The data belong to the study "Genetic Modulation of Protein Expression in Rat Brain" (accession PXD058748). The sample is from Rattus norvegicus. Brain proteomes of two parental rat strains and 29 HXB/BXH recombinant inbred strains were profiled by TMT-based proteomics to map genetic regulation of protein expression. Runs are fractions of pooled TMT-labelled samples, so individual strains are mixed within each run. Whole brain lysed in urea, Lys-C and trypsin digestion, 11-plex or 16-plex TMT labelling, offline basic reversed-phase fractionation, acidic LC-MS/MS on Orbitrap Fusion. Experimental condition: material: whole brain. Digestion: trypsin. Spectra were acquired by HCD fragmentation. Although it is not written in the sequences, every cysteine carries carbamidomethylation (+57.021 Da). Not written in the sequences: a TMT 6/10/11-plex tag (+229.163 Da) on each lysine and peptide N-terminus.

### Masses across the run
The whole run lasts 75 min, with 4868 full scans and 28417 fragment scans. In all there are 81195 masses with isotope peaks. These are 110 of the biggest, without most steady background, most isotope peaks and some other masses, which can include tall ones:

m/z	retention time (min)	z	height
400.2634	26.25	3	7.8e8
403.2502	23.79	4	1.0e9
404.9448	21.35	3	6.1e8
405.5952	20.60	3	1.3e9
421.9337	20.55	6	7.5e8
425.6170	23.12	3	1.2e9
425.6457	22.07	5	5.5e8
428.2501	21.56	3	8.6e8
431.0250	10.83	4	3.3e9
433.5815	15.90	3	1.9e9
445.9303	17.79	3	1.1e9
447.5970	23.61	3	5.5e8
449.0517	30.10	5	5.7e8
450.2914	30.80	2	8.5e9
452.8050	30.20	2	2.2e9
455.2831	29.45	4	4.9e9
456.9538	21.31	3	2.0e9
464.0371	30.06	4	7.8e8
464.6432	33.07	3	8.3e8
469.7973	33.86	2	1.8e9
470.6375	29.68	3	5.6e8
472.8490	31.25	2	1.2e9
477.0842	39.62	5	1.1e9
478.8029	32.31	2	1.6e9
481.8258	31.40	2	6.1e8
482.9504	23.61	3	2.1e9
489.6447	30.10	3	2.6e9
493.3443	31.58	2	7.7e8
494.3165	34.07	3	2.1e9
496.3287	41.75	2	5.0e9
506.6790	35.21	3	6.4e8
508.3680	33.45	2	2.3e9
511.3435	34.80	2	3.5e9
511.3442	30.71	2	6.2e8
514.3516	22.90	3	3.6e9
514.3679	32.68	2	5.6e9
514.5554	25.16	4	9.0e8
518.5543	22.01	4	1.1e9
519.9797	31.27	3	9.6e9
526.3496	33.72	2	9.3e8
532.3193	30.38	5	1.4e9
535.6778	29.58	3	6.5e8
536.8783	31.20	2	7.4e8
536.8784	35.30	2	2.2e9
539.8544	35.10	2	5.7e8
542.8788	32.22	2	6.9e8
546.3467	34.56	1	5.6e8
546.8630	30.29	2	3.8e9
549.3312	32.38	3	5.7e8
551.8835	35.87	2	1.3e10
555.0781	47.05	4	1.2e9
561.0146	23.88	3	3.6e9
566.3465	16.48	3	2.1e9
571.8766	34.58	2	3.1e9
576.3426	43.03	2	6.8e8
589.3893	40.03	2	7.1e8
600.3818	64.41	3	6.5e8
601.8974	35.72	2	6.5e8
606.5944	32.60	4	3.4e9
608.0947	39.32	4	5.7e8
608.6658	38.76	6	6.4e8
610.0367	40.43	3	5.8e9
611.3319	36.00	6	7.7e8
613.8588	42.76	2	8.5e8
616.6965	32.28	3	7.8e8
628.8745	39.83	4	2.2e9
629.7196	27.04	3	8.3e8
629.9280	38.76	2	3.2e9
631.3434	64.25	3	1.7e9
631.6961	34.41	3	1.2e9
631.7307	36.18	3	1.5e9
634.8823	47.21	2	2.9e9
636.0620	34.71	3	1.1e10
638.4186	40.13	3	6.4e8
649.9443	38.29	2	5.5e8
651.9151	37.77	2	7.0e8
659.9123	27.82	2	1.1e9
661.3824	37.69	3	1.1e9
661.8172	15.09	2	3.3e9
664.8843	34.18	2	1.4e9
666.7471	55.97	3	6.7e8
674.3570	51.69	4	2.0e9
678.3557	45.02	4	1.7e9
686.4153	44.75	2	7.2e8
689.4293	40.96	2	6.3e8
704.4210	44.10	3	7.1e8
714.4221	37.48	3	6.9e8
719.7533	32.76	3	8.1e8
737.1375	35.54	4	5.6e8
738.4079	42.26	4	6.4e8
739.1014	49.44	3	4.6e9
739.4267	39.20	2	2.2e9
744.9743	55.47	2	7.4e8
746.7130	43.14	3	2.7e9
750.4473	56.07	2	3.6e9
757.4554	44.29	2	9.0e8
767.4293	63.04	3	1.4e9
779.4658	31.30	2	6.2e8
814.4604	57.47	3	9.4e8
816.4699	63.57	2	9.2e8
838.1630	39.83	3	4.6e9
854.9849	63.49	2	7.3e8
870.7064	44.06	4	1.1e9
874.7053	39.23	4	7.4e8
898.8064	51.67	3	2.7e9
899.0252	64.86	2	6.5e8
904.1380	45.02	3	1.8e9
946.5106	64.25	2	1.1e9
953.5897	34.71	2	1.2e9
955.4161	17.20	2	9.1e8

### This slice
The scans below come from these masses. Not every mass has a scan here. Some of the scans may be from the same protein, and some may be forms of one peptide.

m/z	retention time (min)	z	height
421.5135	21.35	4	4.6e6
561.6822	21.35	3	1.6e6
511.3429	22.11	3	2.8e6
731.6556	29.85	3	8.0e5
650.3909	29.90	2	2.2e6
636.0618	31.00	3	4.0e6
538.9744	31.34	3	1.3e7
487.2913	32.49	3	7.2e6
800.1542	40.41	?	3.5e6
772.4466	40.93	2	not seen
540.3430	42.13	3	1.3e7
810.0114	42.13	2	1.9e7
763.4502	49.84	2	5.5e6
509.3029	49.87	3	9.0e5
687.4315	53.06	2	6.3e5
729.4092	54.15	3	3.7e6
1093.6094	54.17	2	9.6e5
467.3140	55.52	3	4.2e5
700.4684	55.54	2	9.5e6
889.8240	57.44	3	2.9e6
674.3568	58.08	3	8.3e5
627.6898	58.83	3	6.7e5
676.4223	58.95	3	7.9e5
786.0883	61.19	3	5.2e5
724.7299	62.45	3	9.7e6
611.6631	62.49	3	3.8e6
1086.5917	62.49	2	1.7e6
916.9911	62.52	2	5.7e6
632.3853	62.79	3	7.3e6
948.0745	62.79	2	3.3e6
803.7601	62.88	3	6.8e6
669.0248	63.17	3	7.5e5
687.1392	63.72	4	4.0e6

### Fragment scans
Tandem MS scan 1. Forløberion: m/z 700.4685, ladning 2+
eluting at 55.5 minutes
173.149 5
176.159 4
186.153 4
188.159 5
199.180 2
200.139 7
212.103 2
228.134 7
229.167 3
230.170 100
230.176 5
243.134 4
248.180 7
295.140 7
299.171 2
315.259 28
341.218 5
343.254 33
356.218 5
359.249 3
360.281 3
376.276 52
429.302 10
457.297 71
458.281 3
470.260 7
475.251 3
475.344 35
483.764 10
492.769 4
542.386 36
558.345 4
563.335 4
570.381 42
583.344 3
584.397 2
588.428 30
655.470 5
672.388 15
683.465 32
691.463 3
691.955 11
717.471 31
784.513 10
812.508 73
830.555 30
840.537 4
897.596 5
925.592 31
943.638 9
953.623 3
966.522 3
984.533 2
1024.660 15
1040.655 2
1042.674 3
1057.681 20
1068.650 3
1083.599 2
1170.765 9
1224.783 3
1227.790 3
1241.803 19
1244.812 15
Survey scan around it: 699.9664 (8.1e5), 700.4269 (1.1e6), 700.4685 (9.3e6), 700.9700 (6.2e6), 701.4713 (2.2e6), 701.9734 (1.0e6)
First choice: LNILEIVK (0.99)
Fragment ions:
m/z 376.276: y1
m/z 475.344: y2
m/z 588.428: y3
m/z 717.471: y4
m/z 830.555: y5
m/z 943.638: y6
m/z 1057.681: y7
m/z 343.254: b1
m/z 457.297: b2
m/z 570.381: b3
m/z 683.465: b4
m/z 812.508: b5
m/z 925.592: b6
m/z 1024.660: b7
m/z 359.249: y1-17
m/z 1040.655: y7-17
m/z 315.259: a1
m/z 429.302: a2
m/z 542.386: a3
m/z 655.470: a4
m/z 784.513: a5
m/z 897.596: a6
m/z 691.463: p-18(2+)
m/z 691.955: p-17(2+)
m/z 200.139: NI-28 internal
m/z 228.134: NI internal
m/z 243.134: LE internal
m/z 341.218: NIL internal
m/z 356.218: ILE internal
m/z 470.260: NILE internal
m/z 230.170: whole tag

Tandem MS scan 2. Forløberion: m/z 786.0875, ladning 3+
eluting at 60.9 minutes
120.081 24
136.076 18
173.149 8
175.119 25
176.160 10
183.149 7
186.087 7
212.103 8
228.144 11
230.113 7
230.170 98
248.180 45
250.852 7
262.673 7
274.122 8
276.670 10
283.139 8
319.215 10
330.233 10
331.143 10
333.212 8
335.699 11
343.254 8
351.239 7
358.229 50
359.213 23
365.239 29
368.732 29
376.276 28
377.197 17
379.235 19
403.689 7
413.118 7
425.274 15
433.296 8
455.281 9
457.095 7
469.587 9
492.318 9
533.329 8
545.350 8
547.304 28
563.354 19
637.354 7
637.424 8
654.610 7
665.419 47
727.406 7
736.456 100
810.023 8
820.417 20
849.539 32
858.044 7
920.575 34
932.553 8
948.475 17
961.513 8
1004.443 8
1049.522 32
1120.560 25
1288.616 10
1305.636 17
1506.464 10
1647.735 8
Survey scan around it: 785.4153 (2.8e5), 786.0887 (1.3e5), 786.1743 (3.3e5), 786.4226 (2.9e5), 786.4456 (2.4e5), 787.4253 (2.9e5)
First choice: QPPLALAMGQATQCLGLMAR (0.99)
Fragment ions:
m/z 175.119: y1
m/z 377.197: y3
m/z 547.304: y5
m/z 820.417: y7
m/z 948.475: y8
m/z 1049.522: y9
m/z 1120.560: y10
m/z 1305.636: y12
m/z 358.229: b1
m/z 455.281: b2
m/z 665.419: b4
m/z 736.456: b5
m/z 849.539: b6
m/z 920.575: b7
m/z 228.144: y2-18
m/z 1288.616: y12-17
m/z 330.233: a1
m/z 637.424: a4
m/z 186.087: GQ internal
m/z 212.103: TQ-18 internal
m/z 230.113: TQ internal
m/z 274.122: CL internal
m/z 331.143: CLG internal
m/z 379.235: PPLA internal
m/z 492.318: PPLAL internal
m/z 563.354: PPLALA internal
m/z 230.170: whole tag

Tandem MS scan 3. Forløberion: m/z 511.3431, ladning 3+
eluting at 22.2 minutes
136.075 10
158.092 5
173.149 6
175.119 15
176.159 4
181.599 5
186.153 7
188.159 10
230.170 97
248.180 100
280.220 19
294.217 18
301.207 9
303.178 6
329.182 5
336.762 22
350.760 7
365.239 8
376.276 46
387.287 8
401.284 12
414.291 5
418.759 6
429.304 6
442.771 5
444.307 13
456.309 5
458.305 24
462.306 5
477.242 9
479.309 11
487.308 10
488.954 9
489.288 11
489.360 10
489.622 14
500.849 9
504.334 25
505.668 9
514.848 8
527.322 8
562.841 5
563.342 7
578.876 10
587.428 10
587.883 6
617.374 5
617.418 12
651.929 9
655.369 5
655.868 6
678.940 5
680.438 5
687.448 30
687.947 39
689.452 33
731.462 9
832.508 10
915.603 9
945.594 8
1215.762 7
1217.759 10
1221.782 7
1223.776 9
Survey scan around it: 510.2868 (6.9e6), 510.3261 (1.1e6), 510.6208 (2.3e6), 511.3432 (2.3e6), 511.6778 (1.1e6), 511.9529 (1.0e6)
First choice: KITNLQK (0.60); or KLTNLQK (0.40)
Fragment ions (first sequence):
m/z 376.276: y1
m/z 504.334: y2
m/z 617.418: y3
m/z 731.462: y4
m/z 832.508: y5
m/z 945.594: y6
m/z 587.428: b1
m/z 294.217: b1(2+)
m/z 350.760: b2(2+)
m/z 401.284: b3(2+)
m/z 915.603: b4
m/z 458.305: b4(2+)
m/z 514.848: b5(2+)
m/z 578.876: b6(2+)
m/z 487.308: y2-17
m/z 505.668: p-17(3+)
m/z 329.182: ITN internal
m/z 230.170: whole tag

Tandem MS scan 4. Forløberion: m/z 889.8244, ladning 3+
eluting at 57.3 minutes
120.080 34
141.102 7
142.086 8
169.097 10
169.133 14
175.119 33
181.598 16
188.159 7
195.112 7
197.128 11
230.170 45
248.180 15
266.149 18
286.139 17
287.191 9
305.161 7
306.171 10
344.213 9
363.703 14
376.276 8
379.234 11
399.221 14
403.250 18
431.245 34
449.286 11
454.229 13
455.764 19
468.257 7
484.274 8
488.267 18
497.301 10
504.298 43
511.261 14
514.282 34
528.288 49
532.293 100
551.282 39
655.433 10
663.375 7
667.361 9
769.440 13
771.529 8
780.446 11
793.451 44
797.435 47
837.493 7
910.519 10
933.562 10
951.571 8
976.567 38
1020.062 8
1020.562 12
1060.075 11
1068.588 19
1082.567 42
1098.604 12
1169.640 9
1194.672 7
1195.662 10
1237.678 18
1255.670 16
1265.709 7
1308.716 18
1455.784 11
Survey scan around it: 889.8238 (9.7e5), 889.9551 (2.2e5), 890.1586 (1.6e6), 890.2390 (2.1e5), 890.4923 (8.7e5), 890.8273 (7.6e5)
First choice: GGSTPPALGDLFAGGFPVLRPAGQR (0.99)
Fragment ions:
m/z 175.119: y1
m/z 528.288: y5
m/z 497.301: y9(2+)
m/z 663.375: y13(2+)
m/z 793.451: y15(2+)
m/z 1020.062: y20(2+)
m/z 1068.588: y21(2+)
m/z 287.191: b1
m/z 344.213: b2
m/z 431.245: b3
m/z 532.293: b4
m/z 797.435: b7
m/z 910.519: b8
m/z 1082.567: b10
m/z 511.261: y5-17
m/z 667.361: y6-17
m/z 780.446: y7-17
m/z 976.567: y9-17
m/z 1237.678: y12-17
m/z 1308.716: y13-17
m/z 1455.784: y14-17
m/z 1060.075: y21-17(2+)
m/z 514.282: b4-18
m/z 403.250: a3
m/z 504.298: a4
m/z 769.440: a7
m/z 141.102: PA-28 internal
m/z 169.097: PA internal
m/z 169.133: PV-28 internal
m/z 195.112: PP internal
m/z 197.128: PV internal
m/z 266.149: PPA internal
m/z 286.139: STP internal
m/z 379.234: PPAL internal
m/z 399.221: LGDL internal
m/z 454.229: PALGD internal
m/z 551.282: PPALGD internal
m/z 120.080: immonium F
m/z 230.170: whole tag
m/z 1020.562: y20(2+) M+1

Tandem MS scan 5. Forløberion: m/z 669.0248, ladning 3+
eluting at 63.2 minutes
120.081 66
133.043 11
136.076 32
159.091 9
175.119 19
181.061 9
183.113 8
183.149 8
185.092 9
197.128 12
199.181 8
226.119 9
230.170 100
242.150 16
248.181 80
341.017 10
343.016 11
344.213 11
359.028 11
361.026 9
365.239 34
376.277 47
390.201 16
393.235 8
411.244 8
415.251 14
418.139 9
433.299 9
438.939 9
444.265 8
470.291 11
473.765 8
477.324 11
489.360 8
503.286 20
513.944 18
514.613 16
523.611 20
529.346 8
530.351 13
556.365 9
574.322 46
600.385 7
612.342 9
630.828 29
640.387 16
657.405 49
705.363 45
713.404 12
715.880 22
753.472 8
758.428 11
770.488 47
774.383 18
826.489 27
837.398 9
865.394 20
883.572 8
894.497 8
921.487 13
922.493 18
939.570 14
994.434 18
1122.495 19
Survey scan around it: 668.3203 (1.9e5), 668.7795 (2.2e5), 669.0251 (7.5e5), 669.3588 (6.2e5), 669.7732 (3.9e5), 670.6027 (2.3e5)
First choice: CLAMCEQILGALLQR (0.99)
Fragment ions:
m/z 175.119: y1
m/z 529.346: y4
m/z 600.385: y5
m/z 657.405: y6
m/z 770.488: y7
m/z 883.572: y8
m/z 390.201: b1
m/z 503.286: b2
m/z 574.322: b3
m/z 705.363: b4
m/z 865.394: b5
m/z 994.434: b6
m/z 1122.495: b7
m/z 837.398: a5
m/z 242.150: LGA internal
m/z 418.139: CEQ internal
m/z 133.043: immonium C(cam)
m/z 230.170: whole tag

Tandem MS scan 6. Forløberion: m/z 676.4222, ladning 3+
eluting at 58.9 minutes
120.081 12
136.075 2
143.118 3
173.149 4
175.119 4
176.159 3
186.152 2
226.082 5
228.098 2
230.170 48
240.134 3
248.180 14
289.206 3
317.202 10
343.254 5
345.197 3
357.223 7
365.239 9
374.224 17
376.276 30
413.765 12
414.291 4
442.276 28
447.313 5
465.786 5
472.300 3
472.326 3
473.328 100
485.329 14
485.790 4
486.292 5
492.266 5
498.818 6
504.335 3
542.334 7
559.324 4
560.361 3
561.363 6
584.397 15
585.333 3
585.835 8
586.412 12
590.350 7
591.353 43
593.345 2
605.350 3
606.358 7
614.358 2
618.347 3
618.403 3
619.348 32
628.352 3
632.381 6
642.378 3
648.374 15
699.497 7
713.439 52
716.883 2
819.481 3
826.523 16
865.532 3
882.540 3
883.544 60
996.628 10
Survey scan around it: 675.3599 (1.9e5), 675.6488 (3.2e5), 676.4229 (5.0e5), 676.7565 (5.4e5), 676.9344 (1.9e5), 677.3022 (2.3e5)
First choice: LAAVELGLSSSALLPK (0.99)
Fragment ions:
m/z 376.276: y1
m/z 473.328: y2
m/z 586.412: y3
m/z 699.497: y4
m/z 343.254: b1
m/z 414.291: b2
m/z 485.329: b3
m/z 584.397: b4
m/z 713.439: b5
m/z 826.523: b6
m/z 883.544: b7
m/z 996.628: b8
m/z 865.532: b7-18
m/z 230.170: whole tag

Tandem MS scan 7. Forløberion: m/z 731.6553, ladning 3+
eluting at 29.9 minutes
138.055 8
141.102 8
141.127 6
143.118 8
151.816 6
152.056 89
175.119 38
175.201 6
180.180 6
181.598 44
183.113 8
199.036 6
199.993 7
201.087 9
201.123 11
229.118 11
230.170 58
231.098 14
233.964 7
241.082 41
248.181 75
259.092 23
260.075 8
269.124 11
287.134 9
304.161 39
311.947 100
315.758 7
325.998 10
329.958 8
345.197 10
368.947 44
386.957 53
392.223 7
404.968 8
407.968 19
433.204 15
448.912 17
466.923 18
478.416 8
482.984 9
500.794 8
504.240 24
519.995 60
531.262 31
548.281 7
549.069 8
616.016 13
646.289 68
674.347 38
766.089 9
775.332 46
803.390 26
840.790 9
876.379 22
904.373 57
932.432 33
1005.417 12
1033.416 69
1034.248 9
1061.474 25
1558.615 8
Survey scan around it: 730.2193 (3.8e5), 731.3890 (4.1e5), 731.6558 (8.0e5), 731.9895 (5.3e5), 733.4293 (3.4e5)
First choice: DGEDEEEVEEEGIAEER (0.99)
Fragment ions:
m/z 175.119: y1
m/z 304.161: y2
m/z 433.204: y3
m/z 504.240: y4
m/z 674.347: y6
m/z 803.390: y7
m/z 932.432: y8
m/z 1061.474: y9
m/z 345.197: b1
m/z 531.262: b3
m/z 646.289: b4
m/z 775.332: b5
m/z 904.373: b6
m/z 1033.416: b7
m/z 287.134: y2-17
m/z 1558.615: b12-18
m/z 876.379: a6
m/z 1005.417: a7
m/z 230.170: whole tag

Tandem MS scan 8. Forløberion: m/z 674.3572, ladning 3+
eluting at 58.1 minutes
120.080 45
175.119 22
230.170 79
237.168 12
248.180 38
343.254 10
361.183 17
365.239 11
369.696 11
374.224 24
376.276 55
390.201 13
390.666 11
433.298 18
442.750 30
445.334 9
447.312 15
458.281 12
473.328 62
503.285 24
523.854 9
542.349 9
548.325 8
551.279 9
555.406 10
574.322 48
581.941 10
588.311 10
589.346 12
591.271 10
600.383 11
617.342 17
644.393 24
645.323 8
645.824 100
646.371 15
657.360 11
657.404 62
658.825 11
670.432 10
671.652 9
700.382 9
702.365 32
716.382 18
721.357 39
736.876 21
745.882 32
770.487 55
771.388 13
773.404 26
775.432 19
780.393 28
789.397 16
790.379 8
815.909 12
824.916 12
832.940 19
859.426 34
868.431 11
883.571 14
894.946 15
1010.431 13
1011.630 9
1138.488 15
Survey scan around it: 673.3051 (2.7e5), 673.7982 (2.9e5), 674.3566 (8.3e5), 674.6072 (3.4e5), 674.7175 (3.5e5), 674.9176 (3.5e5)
Compared with scan 5, the neutral mass is about 16.00 Da heavier. Shared peaks include scan 5's b1, b2, b3, y1, y5, y6, y7 and y8. Shifted by that mass: that scan's b4 to 721.357, b6 to 1010.431, b7 to 1138.488.
First choice: CLAM[+15.9949]CEQILGALLQR (0.99)
Fragment ions:
m/z 175.119: y1
m/z 600.383: y5
m/z 657.404: y6
m/z 770.487: y7
m/z 883.571: y8
m/z 1011.630: y9
m/z 390.201: b1
m/z 503.285: b2
m/z 574.322: b3
m/z 721.357: b4
m/z 1010.431: b6
m/z 1138.488: b7
m/z 657.360: b4-64
m/z 230.170: whole tag

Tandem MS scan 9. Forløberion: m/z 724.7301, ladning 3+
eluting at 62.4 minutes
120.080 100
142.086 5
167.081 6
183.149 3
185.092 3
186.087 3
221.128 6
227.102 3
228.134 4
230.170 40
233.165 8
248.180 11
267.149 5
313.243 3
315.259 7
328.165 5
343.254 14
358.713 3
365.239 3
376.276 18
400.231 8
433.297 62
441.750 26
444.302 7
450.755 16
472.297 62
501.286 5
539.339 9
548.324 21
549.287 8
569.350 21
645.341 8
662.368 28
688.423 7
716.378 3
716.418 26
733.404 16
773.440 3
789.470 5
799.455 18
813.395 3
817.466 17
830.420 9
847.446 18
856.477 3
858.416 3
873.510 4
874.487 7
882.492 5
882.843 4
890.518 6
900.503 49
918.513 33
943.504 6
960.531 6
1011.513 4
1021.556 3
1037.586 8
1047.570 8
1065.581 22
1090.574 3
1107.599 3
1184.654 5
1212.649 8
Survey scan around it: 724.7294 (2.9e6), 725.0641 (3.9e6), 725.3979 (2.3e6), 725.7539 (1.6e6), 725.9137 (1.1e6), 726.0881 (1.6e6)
First choice: IEPFTTFFLNANDGK (0.99)
Fragment ions:
m/z 376.276: y1
m/z 433.297: y2
m/z 548.324: y3
m/z 662.368: y4
m/z 733.404: y5
m/z 847.446: y6
m/z 960.531: y7
m/z 1107.599: y8
m/z 343.254: b1
m/z 472.297: b2
m/z 569.350: b3
m/z 716.418: b4
m/z 817.466: b5
m/z 918.513: b6
m/z 1065.581: b7
m/z 1212.649: b8
m/z 645.341: y4-17
m/z 716.378: y5-17
m/z 830.420: y6-17
m/z 943.504: y7-17
m/z 1090.574: y8-17
m/z 799.455: b5-18
m/z 900.503: b6-18
m/z 1047.570: b7-18
m/z 315.259: a1
m/z 444.302: a2
m/z 688.423: a4
m/z 789.470: a5
m/z 890.518: a6
m/z 1037.586: a7
m/z 1184.654: a8
m/z 186.087: NA internal
m/z 227.102: EP internal
m/z 228.134: LN internal
m/z 120.080: immonium F
m/z 230.170: whole tag

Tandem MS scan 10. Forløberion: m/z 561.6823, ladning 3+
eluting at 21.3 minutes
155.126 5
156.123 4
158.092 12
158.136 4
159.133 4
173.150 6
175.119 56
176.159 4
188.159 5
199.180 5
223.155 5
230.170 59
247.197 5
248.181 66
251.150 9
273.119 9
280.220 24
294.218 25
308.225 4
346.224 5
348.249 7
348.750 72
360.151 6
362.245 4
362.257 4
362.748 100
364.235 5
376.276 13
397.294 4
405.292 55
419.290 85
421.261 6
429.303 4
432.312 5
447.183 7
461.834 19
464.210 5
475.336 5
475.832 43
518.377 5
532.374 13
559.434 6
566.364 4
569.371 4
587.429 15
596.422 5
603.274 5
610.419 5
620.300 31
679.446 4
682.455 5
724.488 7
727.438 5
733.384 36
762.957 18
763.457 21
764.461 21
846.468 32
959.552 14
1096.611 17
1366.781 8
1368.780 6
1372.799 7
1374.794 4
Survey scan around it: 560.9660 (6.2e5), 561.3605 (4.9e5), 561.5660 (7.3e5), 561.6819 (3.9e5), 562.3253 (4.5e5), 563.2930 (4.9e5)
First choice: KHLIIGVSSDR (0.99)
Fragment ions:
m/z 175.119: y1
m/z 464.210: y4
m/z 620.300: y6
m/z 733.384: y7
m/z 846.468: y8
m/z 959.552: y9
m/z 1096.611: y10
m/z 587.429: b1
m/z 294.218: b1(2+)
m/z 724.488: b2
m/z 362.748: b2(2+)
m/z 419.290: b3(2+)
m/z 475.832: b4(2+)
m/z 532.374: b5(2+)
m/z 610.419: b7(2+)
m/z 158.092: y1-17
m/z 273.119: y2-17
m/z 360.151: y3-17
m/z 447.183: y4-17
m/z 603.274: y6-17
m/z 559.434: a1
m/z 223.155: HL-28 internal
m/z 251.150: HL internal
m/z 364.235: HLI internal
m/z 230.170: whole tag

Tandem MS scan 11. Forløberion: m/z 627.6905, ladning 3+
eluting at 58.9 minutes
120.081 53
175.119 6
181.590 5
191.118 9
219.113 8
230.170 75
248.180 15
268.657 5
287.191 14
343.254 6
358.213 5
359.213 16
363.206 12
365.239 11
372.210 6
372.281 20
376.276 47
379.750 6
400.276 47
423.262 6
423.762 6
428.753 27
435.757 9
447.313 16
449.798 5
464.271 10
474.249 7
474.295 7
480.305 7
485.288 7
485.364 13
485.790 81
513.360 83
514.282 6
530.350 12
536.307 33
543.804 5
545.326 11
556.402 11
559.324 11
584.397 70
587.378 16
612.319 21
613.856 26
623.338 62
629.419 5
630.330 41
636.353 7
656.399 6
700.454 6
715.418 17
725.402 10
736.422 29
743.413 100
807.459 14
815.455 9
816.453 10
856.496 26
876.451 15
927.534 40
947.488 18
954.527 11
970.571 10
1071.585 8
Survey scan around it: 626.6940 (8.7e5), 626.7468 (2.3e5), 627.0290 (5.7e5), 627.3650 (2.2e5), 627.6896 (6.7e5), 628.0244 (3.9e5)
First choice: EPSSIIAFALSCK (0.99)
Fragment ions:
m/z 376.276: y1
m/z 536.307: y2
m/z 268.657: y2(2+)
m/z 623.338: y3
m/z 736.422: y4
m/z 807.459: y5
m/z 954.527: y6
m/z 359.213: b1
m/z 630.330: b4
m/z 743.413: b5
m/z 856.496: b6
m/z 927.534: b7
m/z 612.319: b4-18
m/z 725.402: b5-18
m/z 715.418: a5
m/z 120.081: immonium F
m/z 230.170: whole tag

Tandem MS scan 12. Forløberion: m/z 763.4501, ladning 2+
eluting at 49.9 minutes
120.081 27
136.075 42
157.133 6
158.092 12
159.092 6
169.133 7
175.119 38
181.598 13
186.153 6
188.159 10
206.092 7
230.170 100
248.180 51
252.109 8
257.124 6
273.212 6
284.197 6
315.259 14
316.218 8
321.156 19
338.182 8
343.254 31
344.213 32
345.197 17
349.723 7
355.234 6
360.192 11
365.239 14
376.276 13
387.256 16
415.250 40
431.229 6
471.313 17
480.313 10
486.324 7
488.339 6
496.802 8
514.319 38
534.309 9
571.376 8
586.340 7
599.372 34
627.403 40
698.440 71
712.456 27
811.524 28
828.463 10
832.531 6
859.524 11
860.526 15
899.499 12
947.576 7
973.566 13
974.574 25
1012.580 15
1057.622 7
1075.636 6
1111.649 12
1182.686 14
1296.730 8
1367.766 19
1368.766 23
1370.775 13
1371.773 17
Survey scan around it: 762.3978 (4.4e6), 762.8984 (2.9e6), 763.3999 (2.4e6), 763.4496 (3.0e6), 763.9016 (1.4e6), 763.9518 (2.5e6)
First choice: NAVLAIYTIYR (0.99)
Fragment ions:
m/z 175.119: y1
m/z 338.182: y2
m/z 828.463: y6
m/z 899.499: y7
m/z 1012.580: y8
m/z 1111.649: y9
m/z 1182.686: y10
m/z 344.213: b1
m/z 415.250: b2
m/z 514.319: b3
m/z 627.403: b4
m/z 698.440: b5
m/z 811.524: b6
m/z 1075.636: b8
m/z 158.092: y1-17
m/z 321.156: y2-17
m/z 534.309: y4-18
m/z 1057.622: b8-18
m/z 316.218: a1
m/z 387.256: a2
m/z 486.324: a3
m/z 284.197: AVL internal
m/z 355.234: AVLA internal
m/z 136.075: immonium Y
m/z 230.170: whole tag

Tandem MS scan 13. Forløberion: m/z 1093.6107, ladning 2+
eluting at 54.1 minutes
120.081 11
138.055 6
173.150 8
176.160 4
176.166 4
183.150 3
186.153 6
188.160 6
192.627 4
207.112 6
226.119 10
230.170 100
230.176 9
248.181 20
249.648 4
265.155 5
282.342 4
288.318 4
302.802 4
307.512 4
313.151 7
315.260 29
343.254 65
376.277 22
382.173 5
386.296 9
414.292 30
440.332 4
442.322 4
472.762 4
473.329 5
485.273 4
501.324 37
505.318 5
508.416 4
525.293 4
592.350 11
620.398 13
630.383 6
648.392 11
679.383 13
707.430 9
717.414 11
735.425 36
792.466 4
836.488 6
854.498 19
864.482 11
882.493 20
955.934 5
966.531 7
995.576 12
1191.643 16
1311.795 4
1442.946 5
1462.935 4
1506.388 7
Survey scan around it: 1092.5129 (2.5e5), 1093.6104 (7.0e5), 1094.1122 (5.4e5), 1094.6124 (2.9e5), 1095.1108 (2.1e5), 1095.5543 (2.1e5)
First choice: LASFSFLPQSSLSSEK (0.99)
Fragment ions:
m/z 376.277: y1
m/z 505.318: y2
m/z 592.350: y3
m/z 679.383: y4
m/z 792.466: y5
m/z 966.531: y7
m/z 1191.643: y9
m/z 343.254: b1
m/z 414.292: b2
m/z 501.324: b3
m/z 648.392: b4
m/z 735.425: b5
m/z 882.493: b6
m/z 995.576: b7
m/z 630.383: b4-18
m/z 717.414: b5-18
m/z 864.482: b6-18
m/z 315.260: a1
m/z 386.296: a2
m/z 473.329: a3
m/z 620.398: a4
m/z 707.430: a5
m/z 854.498: a6
m/z 226.119: PQ internal
m/z 313.151: PQS internal
m/z 120.081: immonium F
m/z 230.170: whole tag

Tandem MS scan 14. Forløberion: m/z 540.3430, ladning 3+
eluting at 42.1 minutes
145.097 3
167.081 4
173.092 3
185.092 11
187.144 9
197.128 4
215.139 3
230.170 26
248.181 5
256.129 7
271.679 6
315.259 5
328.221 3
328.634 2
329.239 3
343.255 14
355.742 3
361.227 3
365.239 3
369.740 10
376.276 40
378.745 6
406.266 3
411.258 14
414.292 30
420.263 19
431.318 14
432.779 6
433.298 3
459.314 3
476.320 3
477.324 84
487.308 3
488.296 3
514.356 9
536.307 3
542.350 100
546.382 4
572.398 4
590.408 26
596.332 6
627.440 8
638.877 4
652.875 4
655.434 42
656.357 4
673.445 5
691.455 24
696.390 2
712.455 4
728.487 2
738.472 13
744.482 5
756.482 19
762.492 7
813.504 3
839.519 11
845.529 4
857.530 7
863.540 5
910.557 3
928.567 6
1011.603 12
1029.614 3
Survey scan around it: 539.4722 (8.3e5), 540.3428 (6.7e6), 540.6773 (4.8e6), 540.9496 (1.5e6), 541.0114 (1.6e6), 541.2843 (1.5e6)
First choice: LAQLTTATLTK (0.99)
Fragment ions:
m/z 376.276: y1
m/z 477.324: y2
m/z 590.408: y3
m/z 691.455: y4
m/z 762.492: y5
m/z 863.540: y6
m/z 343.255: b1
m/z 414.292: b2
m/z 542.350: b3
m/z 655.434: b4
m/z 756.482: b5
m/z 857.530: b6
m/z 928.567: b7
m/z 1029.614: b8
m/z 459.314: y2-18
m/z 572.398: y3-18
m/z 673.445: y4-18
m/z 744.482: y5-18
m/z 845.529: y6-18
m/z 738.472: b5-18
m/z 839.519: b6-18
m/z 910.557: b7-18
m/z 1011.603: b8-18
m/z 315.259: a1
m/z 514.356: a3
m/z 627.440: a4
m/z 728.487: a5
m/z 145.097: TA-28 internal
m/z 173.092: TA internal
m/z 187.144: LT-28 internal
m/z 197.128: LT-18 internal
m/z 215.139: LT internal
m/z 230.170: whole tag

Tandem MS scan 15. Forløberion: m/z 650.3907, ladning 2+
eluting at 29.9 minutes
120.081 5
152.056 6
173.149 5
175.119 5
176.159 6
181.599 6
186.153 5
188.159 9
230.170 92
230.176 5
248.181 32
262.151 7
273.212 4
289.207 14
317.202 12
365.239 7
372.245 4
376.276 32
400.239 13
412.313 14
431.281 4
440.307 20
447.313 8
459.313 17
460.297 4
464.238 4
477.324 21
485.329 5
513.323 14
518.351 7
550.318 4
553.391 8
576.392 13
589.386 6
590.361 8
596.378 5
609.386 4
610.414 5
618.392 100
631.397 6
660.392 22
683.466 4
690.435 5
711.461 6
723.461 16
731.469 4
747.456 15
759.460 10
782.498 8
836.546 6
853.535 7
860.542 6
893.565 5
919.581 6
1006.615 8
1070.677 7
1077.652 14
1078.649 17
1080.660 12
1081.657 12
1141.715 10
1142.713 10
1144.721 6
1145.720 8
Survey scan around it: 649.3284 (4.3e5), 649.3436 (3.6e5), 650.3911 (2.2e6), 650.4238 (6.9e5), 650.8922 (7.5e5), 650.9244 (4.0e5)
First choice: SM[+15.9949]IFVTK (0.99)
Fragment ions:
m/z 376.276: y1
m/z 477.324: y2
m/z 576.392: y3
m/z 723.461: y4
m/z 836.546: y5
m/z 317.202: b1
m/z 464.238: b2
m/z 459.313: y2-18
m/z 460.297: y2-17
m/z 919.581: y6-64
m/z 400.239: b2-64
m/z 513.323: b3-64
m/z 660.392: b4-64
m/z 759.460: b5-64
m/z 289.207: a1
m/z 618.392: p-64(2+)
m/z 120.081: immonium F
m/z 230.170: whole tag

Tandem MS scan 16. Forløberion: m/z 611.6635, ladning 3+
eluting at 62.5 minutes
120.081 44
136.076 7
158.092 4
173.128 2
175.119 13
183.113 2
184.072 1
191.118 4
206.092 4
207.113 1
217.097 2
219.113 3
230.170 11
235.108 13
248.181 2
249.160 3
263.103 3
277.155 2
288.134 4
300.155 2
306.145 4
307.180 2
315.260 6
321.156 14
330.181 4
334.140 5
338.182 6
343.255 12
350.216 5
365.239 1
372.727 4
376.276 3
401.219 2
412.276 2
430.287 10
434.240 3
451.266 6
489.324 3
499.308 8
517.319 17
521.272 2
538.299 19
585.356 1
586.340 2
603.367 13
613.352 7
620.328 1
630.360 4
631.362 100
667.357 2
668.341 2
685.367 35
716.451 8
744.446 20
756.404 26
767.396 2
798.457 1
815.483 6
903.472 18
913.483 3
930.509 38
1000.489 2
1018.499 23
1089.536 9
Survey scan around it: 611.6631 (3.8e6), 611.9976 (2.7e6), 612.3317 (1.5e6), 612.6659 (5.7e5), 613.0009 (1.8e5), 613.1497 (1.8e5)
First choice: ISSNLADFAFSLYR (0.99)
Fragment ions:
m/z 175.119: y1
m/z 338.182: y2
m/z 451.266: y3
m/z 538.299: y4
m/z 685.367: y5
m/z 756.404: y6
m/z 903.472: y7
m/z 1018.499: y8
m/z 1089.536: y9
m/z 343.255: b1
m/z 430.287: b2
m/z 517.319: b3
m/z 631.362: b4
m/z 744.446: b5
m/z 815.483: b6
m/z 930.509: b7
m/z 158.092: y1-17
m/z 321.156: y2-17
m/z 434.240: y3-17
m/z 521.272: y4-17
m/z 667.357: y5-18
m/z 668.341: y5-17
m/z 1000.489: y8-18
m/z 412.276: b2-18
m/z 499.308: b3-18
m/z 613.352: b4-18
m/z 798.457: b6-17
m/z 913.483: b7-17
m/z 315.260: a1
m/z 489.324: a3
m/z 603.367: a4
m/z 716.451: a5
m/z 191.118: FA-28 internal
m/z 207.113: FS-28 internal
m/z 217.097: FS-18 internal
m/z 219.113: FA internal
m/z 235.108: FS internal
m/z 249.160: LY-28 internal
m/z 263.103: DF internal
m/z 277.155: LY internal
m/z 288.134: AFS-18 internal
m/z 300.155: LAD internal
m/z 306.145: AFS internal
m/z 334.140: ADF internal
m/z 120.081: immonium F
m/z 136.076: immonium Y
m/z 230.170: whole tag

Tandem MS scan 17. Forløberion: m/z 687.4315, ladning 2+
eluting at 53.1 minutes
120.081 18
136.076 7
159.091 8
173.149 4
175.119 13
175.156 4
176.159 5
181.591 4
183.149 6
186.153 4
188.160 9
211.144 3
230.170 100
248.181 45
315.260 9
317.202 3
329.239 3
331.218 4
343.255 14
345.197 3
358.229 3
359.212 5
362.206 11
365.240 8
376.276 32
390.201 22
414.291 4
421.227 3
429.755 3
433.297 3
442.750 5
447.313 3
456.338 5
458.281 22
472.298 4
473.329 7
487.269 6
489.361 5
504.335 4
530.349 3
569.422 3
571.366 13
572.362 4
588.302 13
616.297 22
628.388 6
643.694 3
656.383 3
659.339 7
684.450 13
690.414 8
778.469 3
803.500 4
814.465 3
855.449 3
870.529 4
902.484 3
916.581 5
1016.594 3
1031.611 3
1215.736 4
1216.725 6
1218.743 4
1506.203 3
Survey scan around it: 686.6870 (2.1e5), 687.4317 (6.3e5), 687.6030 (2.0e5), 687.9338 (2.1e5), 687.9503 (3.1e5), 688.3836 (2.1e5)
First choice: LDLLWQK (0.99)
Fragment ions:
m/z 376.276: y1
m/z 504.335: y2
m/z 690.414: y3
m/z 803.500: y4
m/z 916.581: y5
m/z 1031.611: y6
m/z 343.255: b1
m/z 458.281: b2
m/z 571.366: b3
m/z 684.450: b4
m/z 870.529: b5
m/z 315.260: a1
m/z 159.091: immonium W
m/z 230.170: whole tag

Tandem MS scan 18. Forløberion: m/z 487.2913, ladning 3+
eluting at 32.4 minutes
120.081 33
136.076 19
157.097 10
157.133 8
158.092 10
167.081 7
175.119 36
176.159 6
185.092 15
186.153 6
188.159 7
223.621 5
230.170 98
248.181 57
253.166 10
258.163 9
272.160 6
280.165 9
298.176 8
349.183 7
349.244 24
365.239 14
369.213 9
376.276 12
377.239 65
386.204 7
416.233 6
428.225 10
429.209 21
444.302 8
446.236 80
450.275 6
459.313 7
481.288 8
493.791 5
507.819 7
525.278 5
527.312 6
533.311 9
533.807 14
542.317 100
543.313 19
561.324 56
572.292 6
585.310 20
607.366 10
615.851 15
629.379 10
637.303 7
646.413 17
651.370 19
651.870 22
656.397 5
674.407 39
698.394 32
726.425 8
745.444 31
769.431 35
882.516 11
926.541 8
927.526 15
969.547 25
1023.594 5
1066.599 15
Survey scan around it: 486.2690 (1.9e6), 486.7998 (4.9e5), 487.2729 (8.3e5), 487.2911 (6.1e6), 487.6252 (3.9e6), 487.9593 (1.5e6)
First choice: FPSLALRPSSR (0.99)
Fragment ions:
m/z 175.119: y1
m/z 349.183: y3
m/z 446.236: y4
m/z 223.621: y4(2+)
m/z 450.275: y8(2+)
m/z 493.791: y9(2+)
m/z 542.317: y10(2+)
m/z 377.239: b1
m/z 561.324: b3
m/z 674.407: b4
m/z 745.444: b5
m/z 507.819: b7(2+)
m/z 158.092: y1-17
m/z 428.225: y4-18
m/z 429.209: y4-17
m/z 585.310: y5-17
m/z 698.394: y6-17
m/z 769.431: y7-17
m/z 882.516: y8-17
m/z 969.547: y9-17
m/z 1066.599: y10-17
m/z 533.311: y10-18(2+)
m/z 533.807: y10-17(2+)
m/z 543.313: b3-18
m/z 656.397: b4-18
m/z 349.244: a1
m/z 646.413: a4
m/z 481.288: p-18(3+)
m/z 157.097: PS-28 internal
m/z 167.081: PS-18 internal
m/z 185.092: PS internal
m/z 272.160: SLA internal
m/z 280.165: PSL-18 internal
m/z 298.176: PSL internal
m/z 369.213: PSLA internal
m/z 120.081: immonium F
m/z 230.170: whole tag

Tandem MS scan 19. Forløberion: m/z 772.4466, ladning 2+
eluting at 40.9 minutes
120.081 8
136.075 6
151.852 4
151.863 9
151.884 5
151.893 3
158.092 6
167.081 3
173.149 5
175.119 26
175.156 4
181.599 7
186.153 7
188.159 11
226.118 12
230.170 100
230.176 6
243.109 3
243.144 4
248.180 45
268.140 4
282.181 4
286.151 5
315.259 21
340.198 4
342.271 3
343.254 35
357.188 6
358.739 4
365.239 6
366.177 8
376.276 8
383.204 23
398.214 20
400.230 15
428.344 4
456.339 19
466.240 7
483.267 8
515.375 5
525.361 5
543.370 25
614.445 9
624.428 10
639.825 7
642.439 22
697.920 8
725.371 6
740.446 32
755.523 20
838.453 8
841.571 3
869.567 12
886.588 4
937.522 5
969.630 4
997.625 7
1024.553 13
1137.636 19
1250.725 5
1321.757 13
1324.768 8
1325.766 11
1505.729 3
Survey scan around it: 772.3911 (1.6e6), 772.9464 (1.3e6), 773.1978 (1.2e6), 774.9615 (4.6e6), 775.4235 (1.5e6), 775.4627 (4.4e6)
First choice: LLSVLNQM[+15.9949]PQR (0.99)
Fragment ions:
m/z 175.119: y1
m/z 400.230: y3
m/z 343.254: b1
m/z 456.339: b2
m/z 543.370: b3
m/z 642.439: b4
m/z 755.523: b5
m/z 869.567: b6
m/z 997.625: b7
m/z 158.092: y1-17
m/z 286.151: y2-17
m/z 383.204: y3-17
m/z 483.267: y4-64
m/z 725.371: y6-64
m/z 838.453: y7-64
m/z 937.522: y8-64
m/z 1024.553: y9-64
m/z 1137.636: y10-64
m/z 525.361: b3-18
m/z 624.428: b4-18
m/z 315.259: a1
m/z 428.344: a2
m/z 515.375: a3
m/z 614.445: a4
m/z 841.571: a6
m/z 969.630: a7
m/z 740.446: p-64(2+)
m/z 230.170: whole tag

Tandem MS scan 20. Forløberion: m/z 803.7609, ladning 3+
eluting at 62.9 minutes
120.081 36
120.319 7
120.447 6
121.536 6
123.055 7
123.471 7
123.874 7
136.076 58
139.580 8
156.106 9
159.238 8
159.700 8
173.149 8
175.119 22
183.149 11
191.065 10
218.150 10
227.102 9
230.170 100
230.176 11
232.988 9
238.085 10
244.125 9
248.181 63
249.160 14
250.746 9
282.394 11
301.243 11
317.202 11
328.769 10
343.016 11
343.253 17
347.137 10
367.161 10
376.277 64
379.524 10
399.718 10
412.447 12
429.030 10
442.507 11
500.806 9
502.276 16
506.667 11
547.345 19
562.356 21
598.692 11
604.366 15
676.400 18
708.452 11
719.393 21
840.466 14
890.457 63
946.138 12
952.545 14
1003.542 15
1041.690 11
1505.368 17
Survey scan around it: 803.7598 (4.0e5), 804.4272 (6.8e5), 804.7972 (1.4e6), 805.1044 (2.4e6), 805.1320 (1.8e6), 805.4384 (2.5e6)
First choice: FGIGDGNLQYYLYNWK (0.99)
Fragment ions:
m/z 376.277: y1
m/z 562.356: y2
m/z 676.400: y3
m/z 952.545: y5
m/z 547.345: b3
m/z 604.366: b4
m/z 719.393: b5
m/z 890.457: b7
m/z 1003.542: b8
m/z 120.081: immonium F
m/z 136.076: immonium Y
m/z 230.170: whole tag

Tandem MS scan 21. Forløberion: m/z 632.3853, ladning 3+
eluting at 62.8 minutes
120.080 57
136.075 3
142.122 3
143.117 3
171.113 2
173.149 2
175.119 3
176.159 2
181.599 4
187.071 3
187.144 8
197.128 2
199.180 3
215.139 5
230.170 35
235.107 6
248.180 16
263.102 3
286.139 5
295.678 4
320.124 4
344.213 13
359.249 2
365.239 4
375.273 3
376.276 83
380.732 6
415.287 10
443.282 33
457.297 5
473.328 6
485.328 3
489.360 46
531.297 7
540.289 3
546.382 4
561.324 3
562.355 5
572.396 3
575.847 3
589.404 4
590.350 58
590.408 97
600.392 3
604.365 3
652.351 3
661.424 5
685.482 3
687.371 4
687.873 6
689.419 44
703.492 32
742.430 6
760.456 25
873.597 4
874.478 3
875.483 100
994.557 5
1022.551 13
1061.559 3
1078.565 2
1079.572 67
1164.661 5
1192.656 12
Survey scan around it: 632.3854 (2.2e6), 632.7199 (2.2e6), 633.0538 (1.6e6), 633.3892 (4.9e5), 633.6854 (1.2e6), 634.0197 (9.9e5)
First choice: NVFVADFGLITIK (0.99)
Fragment ions:
m/z 376.276: y1
m/z 489.360: y2
m/z 590.408: y3
m/z 703.492: y4
m/z 873.597: y6
m/z 344.213: b1
m/z 443.282: b2
m/z 590.350: b3
m/z 689.419: b4
m/z 760.456: b5
m/z 875.483: b6
m/z 1022.551: b7
m/z 1079.572: b8
m/z 1192.656: b9
m/z 359.249: y1-17
m/z 572.396: y3-18
m/z 685.482: y4-18
m/z 1061.559: b8-18
m/z 415.287: a2
m/z 562.355: a3
m/z 661.424: a4
m/z 994.557: a7
m/z 1164.661: a9
m/z 143.117: VA-28 internal
m/z 171.113: VA internal
m/z 187.071: AD internal
m/z 187.144: IT-28 internal
m/z 197.128: IT-18 internal
m/z 215.139: IT internal
m/z 235.107: DF-28 internal
m/z 263.102: DF internal
m/z 286.139: VAD internal
m/z 320.124: DFG internal
m/z 120.080: immonium F
m/z 230.170: whole tag

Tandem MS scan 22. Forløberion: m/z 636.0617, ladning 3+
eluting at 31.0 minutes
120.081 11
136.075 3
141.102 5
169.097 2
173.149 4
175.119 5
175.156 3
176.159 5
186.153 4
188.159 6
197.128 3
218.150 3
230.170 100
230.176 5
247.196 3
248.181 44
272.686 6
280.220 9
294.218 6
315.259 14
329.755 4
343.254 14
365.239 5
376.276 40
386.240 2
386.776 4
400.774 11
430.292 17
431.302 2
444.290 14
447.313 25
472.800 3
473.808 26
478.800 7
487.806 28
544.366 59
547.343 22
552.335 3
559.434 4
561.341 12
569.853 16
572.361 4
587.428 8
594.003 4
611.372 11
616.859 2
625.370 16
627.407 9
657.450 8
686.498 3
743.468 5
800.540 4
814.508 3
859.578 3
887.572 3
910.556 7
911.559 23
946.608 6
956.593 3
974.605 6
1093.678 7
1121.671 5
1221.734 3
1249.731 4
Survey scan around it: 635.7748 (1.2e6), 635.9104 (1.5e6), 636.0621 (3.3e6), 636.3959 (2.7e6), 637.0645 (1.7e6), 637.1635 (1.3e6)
First choice: KVNSSFQLPAK (0.99)
Fragment ions:
m/z 376.276: y1
m/z 447.313: y2
m/z 544.366: y3
m/z 272.686: y3(2+)
m/z 657.450: y4
m/z 587.428: b1
m/z 294.218: b1(2+)
m/z 686.498: b2
m/z 800.540: b3
m/z 400.774: b3(2+)
m/z 887.572: b4
m/z 444.290: b4(2+)
m/z 974.605: b5
m/z 487.806: b5(2+)
m/z 1121.671: b6
m/z 561.341: b6(2+)
m/z 1249.731: b7
m/z 625.370: b7(2+)
m/z 956.593: b5-18
m/z 478.800: b5-18(2+)
m/z 552.335: b6-18(2+)
m/z 616.859: b7-17(2+)
m/z 559.434: a1
m/z 859.578: a4
m/z 946.608: a5
m/z 1093.678: a6
m/z 1221.734: a7
m/z 141.102: PA-28 internal
m/z 169.097: PA internal
m/z 120.081: immonium F
m/z 230.170: whole tag

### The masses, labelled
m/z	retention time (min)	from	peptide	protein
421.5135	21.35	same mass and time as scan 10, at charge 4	KHLIIGVSSDR	Atp5f1c
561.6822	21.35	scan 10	KHLIIGVSSDR	Atp5f1c
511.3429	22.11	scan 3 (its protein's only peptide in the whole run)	KITNLQK (I or L uncertain)	Akap9 (rests on one peptide)
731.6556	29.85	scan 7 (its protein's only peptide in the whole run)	DGEDEEEVEEEGIAEER	Rsph4a (rests on one peptide)
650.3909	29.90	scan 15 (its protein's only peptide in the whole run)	SM[+15.9949]IFVTK	Cdadc1 (rests on one peptide)
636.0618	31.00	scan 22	KVNSSFQLPAK	Inpp5j
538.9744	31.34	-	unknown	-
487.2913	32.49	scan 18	FPSLALRPSSR	Inpp5j
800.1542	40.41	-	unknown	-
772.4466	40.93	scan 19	LLSVLNQM[+15.9949]PQR	Nbea
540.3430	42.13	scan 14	LAQLTTATLTK	Vps13a
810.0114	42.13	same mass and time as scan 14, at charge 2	LAQLTTATLTK	Vps13a
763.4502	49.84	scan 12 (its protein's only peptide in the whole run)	NAVLAIYTIYR	Copb1 (rests on one peptide)
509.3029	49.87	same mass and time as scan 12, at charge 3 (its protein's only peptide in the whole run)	NAVLAIYTIYR	Copb1 (rests on one peptide)
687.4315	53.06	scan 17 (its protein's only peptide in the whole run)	LDLLWQK	Dalrd3 (rests on one peptide)
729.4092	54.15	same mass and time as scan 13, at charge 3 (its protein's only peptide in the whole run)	LASFSFLPQSSLSSEK	Htr2a (rests on one peptide)
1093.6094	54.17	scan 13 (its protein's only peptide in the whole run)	LASFSFLPQSSLSSEK	Htr2a (rests on one peptide)
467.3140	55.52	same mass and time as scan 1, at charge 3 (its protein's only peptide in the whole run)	LNILEIVK	Gabpa (rests on one peptide)
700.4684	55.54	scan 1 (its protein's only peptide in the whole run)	LNILEIVK	Gabpa (rests on one peptide)
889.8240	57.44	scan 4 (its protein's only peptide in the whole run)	GGSTPPALGDLFAGGFPVLRPAGQR	Wipf3 (rests on one peptide)
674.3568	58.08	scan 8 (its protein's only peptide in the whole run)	CLAM[+15.9949]CEQILGALLQR	Renbp (rests on one peptide)
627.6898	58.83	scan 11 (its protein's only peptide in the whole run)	EPSSIIAFALSCK	Pikfyve (rests on one peptide)
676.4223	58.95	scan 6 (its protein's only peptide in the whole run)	LAAVELGLSSSALLPK	Asnsd1 (rests on one peptide)
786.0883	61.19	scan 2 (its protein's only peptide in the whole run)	QPPLALAMGQATQCLGLMAR	Ranbp9 (rests on one peptide)
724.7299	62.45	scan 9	IEPFTTFFLNANDGK	Nbea
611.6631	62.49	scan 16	ISSNLADFAFSLYR	Serpina1
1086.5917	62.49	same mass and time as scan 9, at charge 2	IEPFTTFFLNANDGK	Nbea
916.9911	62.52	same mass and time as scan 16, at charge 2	ISSNLADFAFSLYR	Serpina1
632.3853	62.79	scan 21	NVFVADFGLITIK	Vps13a
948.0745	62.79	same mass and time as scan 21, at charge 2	NVFVADFGLITIK	Vps13a
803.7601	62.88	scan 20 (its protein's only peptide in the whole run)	FGIGDGNLQYYLYNWK	Nmt1 (rests on one peptide)
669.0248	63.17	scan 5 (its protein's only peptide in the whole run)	CLAMCEQILGALLQR	Renbp (rests on one peptide)
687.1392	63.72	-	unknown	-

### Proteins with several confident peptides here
- Scans 9 and 19: 2 peptides of Neurobeachin (Nbea, A0A8I6AP41). These scans cover residues 208-218 and 2381-2395 of its 2956 residues.
- Scans 14 and 21: 2 peptides of Vacuolar protein sorting 13 homolog A (Vps13a, A0A8I5ZVN0). These scans cover residues 611-621 and 1224-1236 of its 3456 residues.
- Scans 18 and 22: 2 peptides of Phosphatidylinositol 4,5-bisphosphate 5-phosphatase A (Inpp5j, Q9JMC1). These scans cover residues 36-46 and 889-899 of its 1001 residues.